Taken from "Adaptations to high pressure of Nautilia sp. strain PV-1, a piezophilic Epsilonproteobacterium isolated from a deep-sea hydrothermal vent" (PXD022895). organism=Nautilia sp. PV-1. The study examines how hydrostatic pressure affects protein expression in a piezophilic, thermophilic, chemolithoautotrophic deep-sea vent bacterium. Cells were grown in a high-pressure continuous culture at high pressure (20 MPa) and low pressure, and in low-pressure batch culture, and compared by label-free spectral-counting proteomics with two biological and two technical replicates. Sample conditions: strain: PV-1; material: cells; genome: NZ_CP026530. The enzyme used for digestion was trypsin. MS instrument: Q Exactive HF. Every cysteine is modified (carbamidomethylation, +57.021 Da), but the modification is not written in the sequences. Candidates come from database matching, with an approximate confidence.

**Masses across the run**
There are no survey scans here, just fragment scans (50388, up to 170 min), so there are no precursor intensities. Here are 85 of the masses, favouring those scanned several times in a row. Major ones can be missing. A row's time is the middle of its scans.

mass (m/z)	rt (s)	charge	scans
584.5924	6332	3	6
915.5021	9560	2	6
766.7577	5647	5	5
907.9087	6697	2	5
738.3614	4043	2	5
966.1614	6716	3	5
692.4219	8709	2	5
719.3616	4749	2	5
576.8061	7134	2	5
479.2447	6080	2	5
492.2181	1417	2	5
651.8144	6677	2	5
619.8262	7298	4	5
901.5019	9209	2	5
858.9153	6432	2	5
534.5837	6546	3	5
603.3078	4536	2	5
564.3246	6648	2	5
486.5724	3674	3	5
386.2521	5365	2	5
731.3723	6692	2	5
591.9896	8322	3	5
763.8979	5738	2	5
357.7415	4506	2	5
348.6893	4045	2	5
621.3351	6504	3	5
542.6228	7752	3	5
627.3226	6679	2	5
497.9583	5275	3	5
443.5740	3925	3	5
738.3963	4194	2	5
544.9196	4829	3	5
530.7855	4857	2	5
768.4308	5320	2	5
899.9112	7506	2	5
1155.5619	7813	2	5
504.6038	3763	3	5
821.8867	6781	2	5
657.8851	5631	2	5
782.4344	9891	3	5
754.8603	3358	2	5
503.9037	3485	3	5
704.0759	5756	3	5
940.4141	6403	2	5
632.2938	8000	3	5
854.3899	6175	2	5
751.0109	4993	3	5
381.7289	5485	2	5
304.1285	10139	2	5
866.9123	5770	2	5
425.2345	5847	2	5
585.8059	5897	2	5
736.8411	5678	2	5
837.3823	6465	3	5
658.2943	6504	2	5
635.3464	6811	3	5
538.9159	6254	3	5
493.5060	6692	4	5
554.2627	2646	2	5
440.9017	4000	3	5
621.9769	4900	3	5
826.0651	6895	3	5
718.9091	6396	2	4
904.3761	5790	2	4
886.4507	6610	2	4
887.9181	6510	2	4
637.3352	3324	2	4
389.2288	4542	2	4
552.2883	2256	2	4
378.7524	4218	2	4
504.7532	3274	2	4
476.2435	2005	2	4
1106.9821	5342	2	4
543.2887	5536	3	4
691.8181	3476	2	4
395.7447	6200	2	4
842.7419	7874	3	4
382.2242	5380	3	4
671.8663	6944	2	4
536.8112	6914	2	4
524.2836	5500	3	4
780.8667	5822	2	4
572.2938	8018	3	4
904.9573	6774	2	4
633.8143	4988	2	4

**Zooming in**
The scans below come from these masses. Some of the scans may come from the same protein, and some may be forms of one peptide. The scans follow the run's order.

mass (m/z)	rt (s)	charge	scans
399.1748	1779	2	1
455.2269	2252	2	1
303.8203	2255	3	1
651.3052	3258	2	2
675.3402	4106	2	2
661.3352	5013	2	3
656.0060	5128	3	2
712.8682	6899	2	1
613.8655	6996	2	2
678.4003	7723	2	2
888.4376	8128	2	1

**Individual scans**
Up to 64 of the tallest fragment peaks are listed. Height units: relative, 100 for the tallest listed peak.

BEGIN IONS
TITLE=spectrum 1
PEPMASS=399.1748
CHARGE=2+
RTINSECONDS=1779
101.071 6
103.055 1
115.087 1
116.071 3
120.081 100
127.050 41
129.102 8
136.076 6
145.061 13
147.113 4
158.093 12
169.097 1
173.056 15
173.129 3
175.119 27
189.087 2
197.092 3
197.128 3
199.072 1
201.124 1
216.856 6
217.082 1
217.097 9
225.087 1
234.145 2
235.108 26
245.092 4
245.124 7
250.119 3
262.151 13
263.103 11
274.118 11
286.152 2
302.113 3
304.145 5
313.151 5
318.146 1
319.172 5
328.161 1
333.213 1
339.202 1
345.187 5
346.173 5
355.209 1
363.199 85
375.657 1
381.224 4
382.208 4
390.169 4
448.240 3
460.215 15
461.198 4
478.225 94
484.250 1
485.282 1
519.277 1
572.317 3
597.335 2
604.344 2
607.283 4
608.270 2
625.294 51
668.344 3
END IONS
Shortlist:
  GDFDTSR, near certain, 99%
Protein: 4-hydroxy-tetrahydrodipicolinate synthase (dapA, B9L9Q7, Nautilia profundicola)
Peak annotations: 120.081 [Imm-F], 145.061 [a2], 158.093 [y1-NH3], 173.056 [b2], 175.119 [y1], 189.087 [int(TS)], 199.072 [int(DT-H2O)], 217.082 [int(DT)], 235.108 [int(DF-CO)], 245.124 [y2-NH3], 262.151 [y2], 263.103 [int(DF)], 302.113 [b3-H2O], 304.145 [y5-H2O^2], 313.151 [y5^2], 345.187 [y3-H2O], 346.173 [y3-NH3], 363.199 [y3], 390.169 [prec-H2O^2], 460.215 [y4-H2O], 461.198 [y4-NH3], 478.225 [y4], 607.283 [y5-H2O], 608.270 [y5-NH3], 625.294 [y5]

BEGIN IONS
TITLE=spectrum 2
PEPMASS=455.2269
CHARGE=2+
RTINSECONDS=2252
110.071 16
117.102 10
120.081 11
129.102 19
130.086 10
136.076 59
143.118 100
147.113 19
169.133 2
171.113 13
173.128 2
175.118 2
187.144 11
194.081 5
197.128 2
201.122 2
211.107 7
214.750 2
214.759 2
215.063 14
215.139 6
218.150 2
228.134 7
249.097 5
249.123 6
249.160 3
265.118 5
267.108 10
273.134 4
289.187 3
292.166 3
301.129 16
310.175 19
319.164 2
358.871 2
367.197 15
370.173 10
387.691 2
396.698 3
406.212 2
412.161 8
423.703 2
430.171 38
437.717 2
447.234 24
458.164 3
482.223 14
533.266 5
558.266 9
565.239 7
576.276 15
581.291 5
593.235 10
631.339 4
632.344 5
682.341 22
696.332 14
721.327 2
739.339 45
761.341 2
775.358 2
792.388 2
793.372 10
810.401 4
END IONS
Shortlist:
  GLYEHYK, near certain, 98%
Protein: 4-hydroxy-tetrahydrodipicolinate synthase (dapA, B9L9Q7, Nautilia profundicola)
Peak annotations: 110.071 [Imm-H], 129.102 [y1-H2O], 130.086 [y1-NH3], 136.076 [Imm-Y], 143.118 [a2], 147.113 [y1], 171.113 [b2], 249.097 [int(EH-H2O)], 267.108 [int(EH)], 273.134 [int(HY-CO)], 292.166 [y2-H2O], 301.129 [int(HY)], 310.175 [y2], 370.173 [y5^2], 412.161 [int(YEH-H2O)], 430.171 [int(YEH)], 447.234 [y3], 558.266 [y4-H2O], 576.276 [y4], 593.235 [int(YEHY)], 721.327 [y5-H2O], 739.339 [y5]

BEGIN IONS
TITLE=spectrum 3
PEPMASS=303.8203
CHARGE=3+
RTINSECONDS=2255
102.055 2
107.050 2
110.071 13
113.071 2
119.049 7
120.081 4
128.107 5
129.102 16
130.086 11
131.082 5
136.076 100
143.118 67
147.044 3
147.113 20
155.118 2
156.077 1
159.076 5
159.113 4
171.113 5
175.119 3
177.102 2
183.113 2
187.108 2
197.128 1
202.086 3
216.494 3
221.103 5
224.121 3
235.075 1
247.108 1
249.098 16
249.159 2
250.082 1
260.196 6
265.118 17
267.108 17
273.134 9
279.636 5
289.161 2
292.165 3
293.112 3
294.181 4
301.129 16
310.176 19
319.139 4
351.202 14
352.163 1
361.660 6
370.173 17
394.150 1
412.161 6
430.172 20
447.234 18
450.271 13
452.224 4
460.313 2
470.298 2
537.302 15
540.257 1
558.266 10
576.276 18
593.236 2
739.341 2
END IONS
Same neutral mass as scan 2, in a different charge state and at about the same time. Shared peaks include that scan's b2, y1, y2, y3, y4, y5 and y5^2.
Shortlist:
  GLYEHYK, near certain, 99%
Protein: 4-hydroxy-tetrahydrodipicolinate synthase (dapA, B9L9Q7, Nautilia profundicola)
Peak annotations: 102.055 [Imm-E], 110.071 [Imm-H], 129.102 [y1-H2O], 130.086 [y1-NH3], 136.076 [Imm-Y], 143.118 [a2], 147.113 [y1], 171.113 [b2], 224.121 [y3^2], 249.098 [int(EH-H2O)], 265.118 [int(YE-CO)], 267.108 [int(EH)], 273.134 [int(HY-CO)], 279.636 [y4-H2O^2], 292.165 [y2-H2O], 293.112 [int(YE)], 301.129 [int(HY)], 310.176 [y2], 361.660 [y5-NH3^2], 370.173 [y5^2], 412.161 [int(YEH-H2O)], 430.172 [int(YEH)], 447.234 [y3], 558.266 [y4-H2O], 576.276 [y4], 593.236 [int(YEHY)], 739.341 [y5]

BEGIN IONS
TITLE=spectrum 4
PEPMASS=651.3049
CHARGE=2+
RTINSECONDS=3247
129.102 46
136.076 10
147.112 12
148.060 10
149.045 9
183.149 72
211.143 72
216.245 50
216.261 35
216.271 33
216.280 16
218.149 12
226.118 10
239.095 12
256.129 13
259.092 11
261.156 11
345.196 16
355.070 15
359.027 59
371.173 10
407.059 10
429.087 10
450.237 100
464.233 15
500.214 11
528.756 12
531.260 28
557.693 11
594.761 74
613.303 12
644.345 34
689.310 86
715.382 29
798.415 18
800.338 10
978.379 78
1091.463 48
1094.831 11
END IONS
Shortlist:
  LPLCEPSDENK, near certain, 99%
Protein: 4-hydroxy-tetrahydrodipicolinate synthase (dapA, B9L9Q7, Nautilia profundicola)
Peak annotations: 129.102 [y1-H2O], 147.112 [y1], 183.149 [a2], 211.143 [b2], 261.156 [y2], 371.173 [int(PLC)], 500.214 [int(PLCE)], 594.761 [y10^2], 613.303 [b5], 689.310 [y6], 800.338 [y7-H2O], 978.379 [y8], 1091.463 [y9]

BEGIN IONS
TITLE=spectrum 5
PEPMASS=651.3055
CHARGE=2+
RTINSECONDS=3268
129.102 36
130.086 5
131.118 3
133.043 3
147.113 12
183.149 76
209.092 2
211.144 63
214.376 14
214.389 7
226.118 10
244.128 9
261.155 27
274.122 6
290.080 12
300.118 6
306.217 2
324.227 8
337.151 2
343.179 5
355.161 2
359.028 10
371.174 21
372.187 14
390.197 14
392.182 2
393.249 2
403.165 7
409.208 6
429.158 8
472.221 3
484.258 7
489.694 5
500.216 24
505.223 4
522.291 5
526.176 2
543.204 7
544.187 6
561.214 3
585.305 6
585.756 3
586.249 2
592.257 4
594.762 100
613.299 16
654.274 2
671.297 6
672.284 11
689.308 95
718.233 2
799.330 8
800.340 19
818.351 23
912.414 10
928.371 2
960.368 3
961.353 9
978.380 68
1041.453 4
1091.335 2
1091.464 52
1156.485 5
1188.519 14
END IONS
Same precursor as scan 4 and at about the same time. The peaks in common include scan 4's b2, b5, y1, y2, y6, y8, y9 and y10^2.
Shortlist:
  LPLCEPSDENK, near certain, 99%
Protein: 4-hydroxy-tetrahydrodipicolinate synthase (dapA, B9L9Q7, Nautilia profundicola)
Peak annotations: 129.102 [y1-H2O], 130.086 [y1-NH3], 133.043 [Imm-C(cam)], 147.113 [y1], 183.149 [a2], 211.144 [b2], 244.128 [y2-NH3], 261.155 [y2], 274.122 [int(LC)], 290.080 [int(CE)], 300.118 [int(PSD)], 306.217 [b3-H2O], 324.227 [b3], 371.174 [int(PLC)], 372.187 [y3-H2O], 390.197 [y3], 403.165 [int(LCE)], 429.158 [int(EPSD)], 484.258 [b4], 489.694 [y8^2], 500.216 [int(PLCE)], 505.223 [y4], 543.204 [int(PSDEN)], 585.305 [a5], 585.756 [y10-H2O^2], 586.249 [y10-NH3^2], 592.257 [y5], 594.762 [y10^2], 613.299 [b5], 671.297 [y6-H2O], 672.284 [y6-NH3], 689.308 [y6], 800.340 [y7-H2O], 818.351 [y7], 912.414 [b8], 960.368 [y8-H2O], 961.353 [y8-NH3], 978.380 [y8], 1041.453 [b9], 1091.464 [y9], 1188.519 [y10]

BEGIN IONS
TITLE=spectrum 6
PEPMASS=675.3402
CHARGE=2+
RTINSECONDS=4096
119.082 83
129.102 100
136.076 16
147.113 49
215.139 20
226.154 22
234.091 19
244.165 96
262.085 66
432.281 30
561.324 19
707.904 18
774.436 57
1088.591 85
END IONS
Shortlist:
  TCSNINVETAIK, very likely, 90%
Protein: 4-hydroxy-tetrahydrodipicolinate synthase (dapA, B9L9Q7, Nautilia profundicola)
Peak annotations: 129.102 [y1-H2O], 147.113 [y1], 234.091 [a2], 262.085 [b2], 432.281 [y4], 561.324 [y5], 774.436 [y7], 1088.591 [y10]

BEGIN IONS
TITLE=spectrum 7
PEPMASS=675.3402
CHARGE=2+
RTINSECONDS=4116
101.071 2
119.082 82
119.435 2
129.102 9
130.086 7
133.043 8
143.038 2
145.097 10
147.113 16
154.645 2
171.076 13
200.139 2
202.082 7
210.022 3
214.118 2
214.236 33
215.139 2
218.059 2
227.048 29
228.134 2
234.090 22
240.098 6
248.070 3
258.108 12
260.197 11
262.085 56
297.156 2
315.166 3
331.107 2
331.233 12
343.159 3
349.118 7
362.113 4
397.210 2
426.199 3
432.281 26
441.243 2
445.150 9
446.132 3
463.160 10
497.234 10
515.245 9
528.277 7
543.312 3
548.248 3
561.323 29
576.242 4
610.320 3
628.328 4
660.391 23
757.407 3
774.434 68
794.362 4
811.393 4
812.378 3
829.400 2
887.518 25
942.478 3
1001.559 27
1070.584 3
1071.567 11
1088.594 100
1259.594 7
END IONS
The same precursor as scan 6 and at about the same time. The peaks in common include scan 6's b2, y1, y4, y5, y7 and y10.
Shortlist:
  TCSNINVETAIK, near certain, 99%
Protein: 4-hydroxy-tetrahydrodipicolinate synthase (dapA, B9L9Q7, Nautilia profundicola)
Peak annotations: 129.102 [y1-H2O], 130.086 [y1-NH3], 133.043 [Imm-C(cam)], 147.113 [y1], 200.139 [int(NI-CO)], 202.082 [int(SN)], 214.118 [int(NV)], 228.134 [int(NI)], 234.090 [a2], 248.070 [int(CS)], 260.197 [y2], 262.085 [b2], 297.156 [int(SNI-H2O)], 315.166 [int(SNI)], 331.107 [b3-H2O], 331.233 [y3], 343.159 [int(NVE)], 349.118 [b3], 362.113 [int(CSN)], 432.281 [y4], 441.243 [int(NINV)], 445.150 [b4-H2O], 446.132 [b4-NH3], 463.160 [b4], 543.312 [y5-H2O], 548.248 [a5], 561.323 [y5], 576.242 [b5], 660.391 [y6], 757.407 [y7-NH3], 774.434 [y7], 887.518 [y8], 1001.559 [y9], 1070.584 [y10-H2O], 1071.567 [y10-NH3], 1088.594 [y10]

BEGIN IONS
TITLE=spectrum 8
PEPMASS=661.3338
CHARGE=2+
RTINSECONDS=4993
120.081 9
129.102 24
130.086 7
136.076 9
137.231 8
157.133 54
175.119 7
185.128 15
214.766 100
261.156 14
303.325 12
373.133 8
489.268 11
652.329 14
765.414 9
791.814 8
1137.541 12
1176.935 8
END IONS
Shortlist:
  AINEELYDINK, near certain, 99%
Protein: 4-hydroxy-tetrahydrodipicolinate synthase (dapA, B9L9Q7, Nautilia profundicola)
Peak annotations: 129.102 [y1-H2O], 130.086 [y1-NH3], 136.076 [Imm-Y], 157.133 [a2], 185.128 [b2], 261.156 [y2], 373.133 [int(NEE)], 489.268 [y4], 652.329 [y5], 765.414 [y6], 1137.541 [y9]

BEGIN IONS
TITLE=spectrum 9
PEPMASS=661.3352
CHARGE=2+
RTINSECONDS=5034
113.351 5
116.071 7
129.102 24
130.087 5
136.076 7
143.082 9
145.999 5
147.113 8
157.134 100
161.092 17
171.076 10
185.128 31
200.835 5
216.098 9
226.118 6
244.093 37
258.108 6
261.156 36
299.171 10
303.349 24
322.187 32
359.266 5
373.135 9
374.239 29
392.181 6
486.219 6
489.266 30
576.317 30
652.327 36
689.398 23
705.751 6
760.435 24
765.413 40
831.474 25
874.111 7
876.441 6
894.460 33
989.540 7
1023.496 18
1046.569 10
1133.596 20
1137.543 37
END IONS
The same precursor as scan 8. Shared peaks include that scan's b2, y2, y4, y5, y6 and y9.
Shortlist:
  AINEELYDINK, near certain, 99%
Protein: 4-hydroxy-tetrahydrodipicolinate synthase (dapA, B9L9Q7, Nautilia profundicola)
Peak annotations: 129.102 [y1-H2O], 130.087 [y1-NH3], 136.076 [Imm-Y], 147.113 [y1], 157.134 [a2], 185.128 [b2], 216.098 [int(NE-CO)], 244.093 [int(NE)], 261.156 [y2], 299.171 [b3], 373.135 [int(NEE)], 374.239 [y3], 392.181 [int(LYD)], 486.219 [int(INEE)], 489.266 [y4], 652.327 [y5], 765.413 [y6], 876.441 [y7-H2O], 894.460 [y7], 1023.496 [y8], 1137.543 [y9]

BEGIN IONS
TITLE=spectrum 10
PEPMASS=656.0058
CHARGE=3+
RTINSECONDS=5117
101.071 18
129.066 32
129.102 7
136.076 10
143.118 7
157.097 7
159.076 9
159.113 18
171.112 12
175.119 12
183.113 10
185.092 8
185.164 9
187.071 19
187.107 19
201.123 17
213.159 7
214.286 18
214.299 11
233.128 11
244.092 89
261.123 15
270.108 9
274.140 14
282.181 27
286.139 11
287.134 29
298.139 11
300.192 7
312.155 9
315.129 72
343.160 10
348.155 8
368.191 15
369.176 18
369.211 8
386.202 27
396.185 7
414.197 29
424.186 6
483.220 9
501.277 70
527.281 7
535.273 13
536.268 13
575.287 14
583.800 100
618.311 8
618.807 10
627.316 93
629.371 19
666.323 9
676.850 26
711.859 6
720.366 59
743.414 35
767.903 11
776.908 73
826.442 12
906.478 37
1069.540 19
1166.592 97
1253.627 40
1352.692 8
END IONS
Shortlist:
  GADAVLSVSPYYNKPTQR, near certain, 99%
Protein: 4-hydroxy-tetrahydrodipicolinate synthase (dapA, B9L9Q7, Nautilia profundicola)
Peak annotations: 101.071 [a2], 129.066 [b2], 136.076 [Imm-Y], 143.118 [int(AV-CO)], 157.097 [int(SP-CO)], 159.076 [int(AD-CO)], 159.113 [int(SV-CO)], 171.112 [int(AV)], 175.119 [y1], 183.113 [int(LS-H2O)], 185.092 [int(SP)], 185.164 [int(VL-CO)], 187.071 [int(AD)], 187.107 [int(SV)], 201.123 [int(LS)], 213.159 [int(VL)], 233.128 [int(PY-CO)], 244.092 [b3], 261.123 [int(PY)], 274.140 [int(SVS)], 282.181 [int(VLS-H2O)], 286.139 [int(DAV)], 287.134 [a4], 300.192 [int(VLS)], 315.129 [b4], 348.155 [int(SPY)], 386.202 [a5], 396.185 [b5-H2O], 414.197 [b5], 424.186 [int(PYY)], 501.277 [y4], 527.281 [b6], 535.273 [y8^2], 575.287 [y9-NH3^2], 583.800 [y9^2], 618.311 [y10-H2O^2], 618.807 [y10-NH3^2], 627.316 [y10^2], 629.371 [y5], 666.323 [int(PYYNK)], 676.850 [y11^2], 711.859 [y12-NH3^2], 720.366 [y12^2], 743.414 [y6], 767.903 [y13-H2O^2], 776.908 [y13^2], 826.442 [y14^2], 906.478 [y7], 1069.540 [y8], 1166.592 [y9], 1253.627 [y10], 1352.692 [y11]

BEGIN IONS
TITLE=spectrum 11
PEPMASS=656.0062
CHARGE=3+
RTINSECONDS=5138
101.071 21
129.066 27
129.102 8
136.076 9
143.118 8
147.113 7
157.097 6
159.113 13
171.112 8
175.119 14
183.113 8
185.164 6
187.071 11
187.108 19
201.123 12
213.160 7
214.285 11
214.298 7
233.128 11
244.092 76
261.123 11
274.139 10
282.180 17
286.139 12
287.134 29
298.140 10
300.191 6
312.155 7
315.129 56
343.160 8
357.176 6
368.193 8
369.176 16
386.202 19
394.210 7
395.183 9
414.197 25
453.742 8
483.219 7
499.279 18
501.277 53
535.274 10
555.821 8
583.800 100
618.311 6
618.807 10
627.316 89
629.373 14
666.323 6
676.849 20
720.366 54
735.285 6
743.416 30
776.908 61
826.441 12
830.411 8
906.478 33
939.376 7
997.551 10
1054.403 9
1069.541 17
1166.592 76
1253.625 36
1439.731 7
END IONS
Same precursor as scan 10 and at about the same time. Shared peaks include scan 10's y9, y9^2, y10, y10^2, y11^2, y12^2, y13^2 and y14^2.
Shortlist:
  GADAVLSVSPYYNKPTQR, near certain, 99%
Protein: 4-hydroxy-tetrahydrodipicolinate synthase (dapA, B9L9Q7, Nautilia profundicola)
Peak annotations: 101.071 [a2], 129.066 [b2], 136.076 [Imm-Y], 143.118 [int(AV-CO)], 159.113 [int(SV-CO)], 171.112 [int(AV)], 175.119 [y1], 183.113 [int(LS-H2O)], 185.164 [int(VL-CO)], 187.071 [int(AD)], 187.108 [int(SV)], 201.123 [int(LS)], 213.160 [int(VL)], 233.128 [int(PY-CO)], 244.092 [b3], 261.123 [int(PY)], 274.139 [int(SVS)], 282.180 [int(VLS-H2O)], 286.139 [int(DAV)], 287.134 [a4], 300.191 [int(VLS)], 315.129 [b4], 357.176 [int(ADAV)], 386.202 [a5], 414.197 [b5], 453.742 [y7^2], 501.277 [y4], 535.274 [y8^2], 583.800 [y9^2], 618.311 [y10-H2O^2], 618.807 [y10-NH3^2], 627.316 [y10^2], 629.373 [y5], 666.323 [int(PYYNK)], 676.849 [y11^2], 720.366 [y12^2], 743.416 [y6], 776.908 [y13^2], 826.441 [y14^2], 906.478 [y7], 1069.541 [y8], 1166.592 [y9], 1253.625 [y10], 1439.731 [y12]

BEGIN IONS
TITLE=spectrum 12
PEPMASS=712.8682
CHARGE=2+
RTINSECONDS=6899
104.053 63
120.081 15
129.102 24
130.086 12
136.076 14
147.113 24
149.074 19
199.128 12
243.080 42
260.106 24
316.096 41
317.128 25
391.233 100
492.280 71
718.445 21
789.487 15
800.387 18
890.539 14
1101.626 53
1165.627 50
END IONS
Shortlist:
  MQGAM[+15.9949]TALITPFK, near certain, 99%
Protein: 4-hydroxy-tetrahydrodipicolinate synthase (dapA, B9L9Q7, Nautilia profundicola)
Peak annotations: 104.053 [Imm-M], 120.081 [Imm-F], 129.102 [y1-H2O], 130.086 [y1-NH3], 147.113 [y1], 243.080 [b2-NH3], 260.106 [b2], 317.128 [b3], 391.233 [y3], 492.280 [y4], 718.445 [y6], 789.487 [y7], 890.539 [y8], 1101.626 [y11-CH4SO], 1165.627 [y11]

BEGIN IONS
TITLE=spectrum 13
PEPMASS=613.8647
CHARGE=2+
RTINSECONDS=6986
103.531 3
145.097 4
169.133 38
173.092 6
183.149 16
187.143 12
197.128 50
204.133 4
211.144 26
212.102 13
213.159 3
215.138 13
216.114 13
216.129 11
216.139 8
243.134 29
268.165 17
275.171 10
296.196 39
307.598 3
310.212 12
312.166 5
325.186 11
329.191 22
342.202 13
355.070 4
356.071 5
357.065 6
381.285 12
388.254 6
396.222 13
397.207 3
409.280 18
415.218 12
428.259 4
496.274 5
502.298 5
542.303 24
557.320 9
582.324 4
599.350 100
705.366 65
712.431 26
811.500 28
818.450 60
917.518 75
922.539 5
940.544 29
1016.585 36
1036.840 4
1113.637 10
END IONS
Shortlist:
  IPVVLYNVPGR, near certain, 99%
Protein: 4-hydroxy-tetrahydrodipicolinate synthase (dapA, B9L9Q7, Nautilia profundicola)
Peak annotations: 169.133 [int(PV-CO)], 183.149 [a2], 197.128 [int(PV)], 211.144 [b2], 213.159 [int(VL)], 296.196 [int(PVV)], 310.212 [b3], 312.166 [y3-NH3], 329.191 [y3], 381.285 [a4], 409.280 [b4], 428.259 [y4], 542.303 [y5], 557.320 [y10^2], 705.366 [y6], 818.450 [y7], 917.518 [y8], 1016.585 [y9], 1113.637 [y10]

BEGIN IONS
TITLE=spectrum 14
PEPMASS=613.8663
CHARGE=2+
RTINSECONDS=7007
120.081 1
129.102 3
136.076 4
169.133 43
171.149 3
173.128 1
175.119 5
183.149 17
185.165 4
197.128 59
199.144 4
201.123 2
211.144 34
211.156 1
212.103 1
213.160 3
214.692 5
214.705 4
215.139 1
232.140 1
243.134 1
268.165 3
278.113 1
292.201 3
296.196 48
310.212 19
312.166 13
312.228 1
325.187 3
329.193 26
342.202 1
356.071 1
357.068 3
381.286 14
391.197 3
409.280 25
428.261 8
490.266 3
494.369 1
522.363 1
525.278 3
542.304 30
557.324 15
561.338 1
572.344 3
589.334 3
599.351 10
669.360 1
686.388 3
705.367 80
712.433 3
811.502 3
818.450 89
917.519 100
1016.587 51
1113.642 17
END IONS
Same precursor as scan 13 and at about the same time. Shared peaks include scan 13's y4, y5, y6, y7, y8, y9, y10 and y10^2.
Shortlist:
  IPVVLYNVPGR, near certain, 99%
Protein: 4-hydroxy-tetrahydrodipicolinate synthase (dapA, B9L9Q7, Nautilia profundicola)
Peak annotations: 136.076 [Imm-Y], 169.133 [int(PV-CO)], 171.149 [int(VV-CO)], 175.119 [y1], 183.149 [a2], 185.165 [int(VL-CO)], 197.128 [int(PV)], 199.144 [int(VV)], 211.144 [b2], 213.160 [int(VL)], 232.140 [y2], 278.113 [int(YN)], 292.201 [b3-H2O], 296.196 [int(PVV)], 310.212 [b3], 312.166 [y3-NH3], 312.228 [int(VVL)], 329.193 [y3], 381.286 [a4], 391.197 [int(LYN)], 409.280 [b4], 428.261 [y4], 490.266 [int(VLYN)], 494.369 [a5], 522.363 [b5], 525.278 [y5-NH3], 542.304 [y5], 557.324 [y10^2], 572.344 [int(PVVLY)], 686.388 [int(PVVLYN)], 705.367 [y6], 818.450 [y7], 917.519 [y8], 1016.587 [y9], 1113.642 [y10]

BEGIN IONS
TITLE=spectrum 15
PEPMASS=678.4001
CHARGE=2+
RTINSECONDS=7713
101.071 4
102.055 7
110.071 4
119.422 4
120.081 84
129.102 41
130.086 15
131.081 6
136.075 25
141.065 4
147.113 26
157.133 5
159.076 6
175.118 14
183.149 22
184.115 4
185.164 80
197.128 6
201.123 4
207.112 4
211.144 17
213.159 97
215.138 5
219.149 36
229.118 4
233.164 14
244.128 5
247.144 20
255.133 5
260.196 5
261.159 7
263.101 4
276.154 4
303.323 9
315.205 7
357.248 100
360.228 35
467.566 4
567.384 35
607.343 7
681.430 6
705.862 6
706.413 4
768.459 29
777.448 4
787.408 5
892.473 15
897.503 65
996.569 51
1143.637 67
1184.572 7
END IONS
Shortlist:
  VLFVESNPIPIK, near certain, 99%
Protein: 4-hydroxy-tetrahydrodipicolinate synthase (dapA, B9L9Q7, Nautilia profundicola)
Peak annotations: 102.055 [Imm-E], 120.081 [Imm-F], 129.102 [y1-H2O], 130.086 [y1-NH3], 147.113 [y1], 183.149 [int(PI-CO)], 185.164 [a2], 201.123 [int(VE-CO)], 211.144 [int(PI)], 213.159 [b2], 219.149 [int(FV-CO)], 229.118 [int(VE)], 233.164 [int(LF-CO)], 247.144 [int(FV)], 260.196 [y2], 261.159 [int(LF)], 357.248 [y3], 360.228 [b3], 567.384 [y5], 681.430 [y6], 768.459 [y7], 897.503 [y8], 996.569 [y9], 1143.637 [y10]

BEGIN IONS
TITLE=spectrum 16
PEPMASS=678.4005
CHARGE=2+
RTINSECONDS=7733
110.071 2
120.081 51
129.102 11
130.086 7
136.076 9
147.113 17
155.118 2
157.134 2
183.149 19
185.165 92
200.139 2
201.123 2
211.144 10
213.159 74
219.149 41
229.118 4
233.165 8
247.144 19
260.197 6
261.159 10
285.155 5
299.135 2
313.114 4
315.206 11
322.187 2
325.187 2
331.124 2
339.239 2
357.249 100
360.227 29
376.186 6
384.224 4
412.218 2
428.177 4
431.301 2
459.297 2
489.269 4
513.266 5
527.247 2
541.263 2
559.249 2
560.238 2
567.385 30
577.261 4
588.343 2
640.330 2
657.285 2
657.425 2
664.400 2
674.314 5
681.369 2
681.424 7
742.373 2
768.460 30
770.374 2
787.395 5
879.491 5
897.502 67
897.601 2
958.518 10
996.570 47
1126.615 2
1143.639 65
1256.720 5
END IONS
The same precursor as scan 15 and at about the same time. The peaks in common include that scan's y2, y3, y5, y6, y7, y8, y9 and y10.
Shortlist:
  VLFVESNPIPIK, near certain, 99%
Protein: 4-hydroxy-tetrahydrodipicolinate synthase (dapA, B9L9Q7, Nautilia profundicola)
Peak annotations: 120.081 [Imm-F], 129.102 [y1-H2O], 130.086 [y1-NH3], 147.113 [y1], 183.149 [int(PI-CO)], 185.165 [a2], 201.123 [int(VE-CO)], 211.144 [int(PI)], 213.159 [b2], 219.149 [int(FV-CO)], 229.118 [int(VE)], 233.165 [int(LF-CO)], 247.144 [int(FV)], 260.197 [y2], 261.159 [int(LF)], 299.135 [int(SNP)], 313.114 [int(ESN-H2O)], 325.187 [int(NPI)], 331.124 [int(ESN)], 339.239 [y3-H2O], 357.249 [y3], 360.227 [b3], 376.186 [int(FVE)], 412.218 [int(SNPI)], 428.177 [int(ESNP)], 431.301 [a4], 459.297 [b4], 489.269 [int(LFVE)], 567.385 [y5], 588.343 [b5], 664.400 [y6-NH3], 681.424 [y6], 768.460 [y7], 879.491 [y8-H2O], 897.502 [y8], 996.570 [y9], 1126.615 [y10-NH3], 1143.639 [y10], 1256.720 [y11]

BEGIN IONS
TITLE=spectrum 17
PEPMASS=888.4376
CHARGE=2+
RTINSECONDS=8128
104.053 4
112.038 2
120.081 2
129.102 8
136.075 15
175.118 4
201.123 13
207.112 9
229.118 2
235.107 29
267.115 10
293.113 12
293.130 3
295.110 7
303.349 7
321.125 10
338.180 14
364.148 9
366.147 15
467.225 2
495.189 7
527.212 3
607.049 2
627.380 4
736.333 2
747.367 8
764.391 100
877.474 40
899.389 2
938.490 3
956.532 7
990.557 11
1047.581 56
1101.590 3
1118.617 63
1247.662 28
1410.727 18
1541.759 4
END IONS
Shortlist:
  FAM[+15.9949]YEAGLIPSLEYR, near certain, 99%
Protein: 4-hydroxy-tetrahydrodipicolinate synthase (dapA, B9L9Q7, Nautilia profundicola)
Peak annotations: 104.053 [Imm-M], 120.081 [Imm-F], 136.075 [Imm-Y], 175.118 [y1], 201.123 [int(SL)], 293.113 [int(YE)], 338.180 [y2], 364.148 [int(YEA)], 366.147 [b3], 467.225 [y3], 747.367 [y6-NH3], 764.391 [y6], 877.474 [y7], 899.389 [b8], 990.557 [y8], 1047.581 [y9], 1101.590 [y10-NH3], 1118.617 [y10], 1247.662 [y11], 1410.727 [y12]

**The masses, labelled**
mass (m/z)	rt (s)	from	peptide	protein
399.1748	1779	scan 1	GDFDTSR	dapA
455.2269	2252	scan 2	GLYEHYK	dapA
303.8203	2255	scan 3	GLYEHYK	dapA
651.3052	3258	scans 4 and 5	LPLCEPSDENK	dapA
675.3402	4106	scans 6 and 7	TCSNINVETAIK	dapA
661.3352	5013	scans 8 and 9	AINEELYDINK	dapA
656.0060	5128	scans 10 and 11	GADAVLSVSPYYNKPTQR	dapA
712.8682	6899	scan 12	MQGAM[+15.9949]TALITPFK	dapA
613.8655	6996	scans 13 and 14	IPVVLYNVPGR	dapA
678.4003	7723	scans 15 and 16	VLFVESNPIPIK	dapA
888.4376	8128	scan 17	FAM[+15.9949]YEAGLIPSLEYR	dapA

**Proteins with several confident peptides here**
- Scans 1, 2, 3, 4, 5, 6, 7, 8, 9, 10, 11, 12, 13, 14, 15, 16 and 17: 10 peptides of 4-hydroxy-tetrahydrodipicolinate synthase (dapA, B9L9Q7, Nautilia profundicola). These scans cover residues 1-13, 95-119, 127-149 and 222-277 of its 288 residues.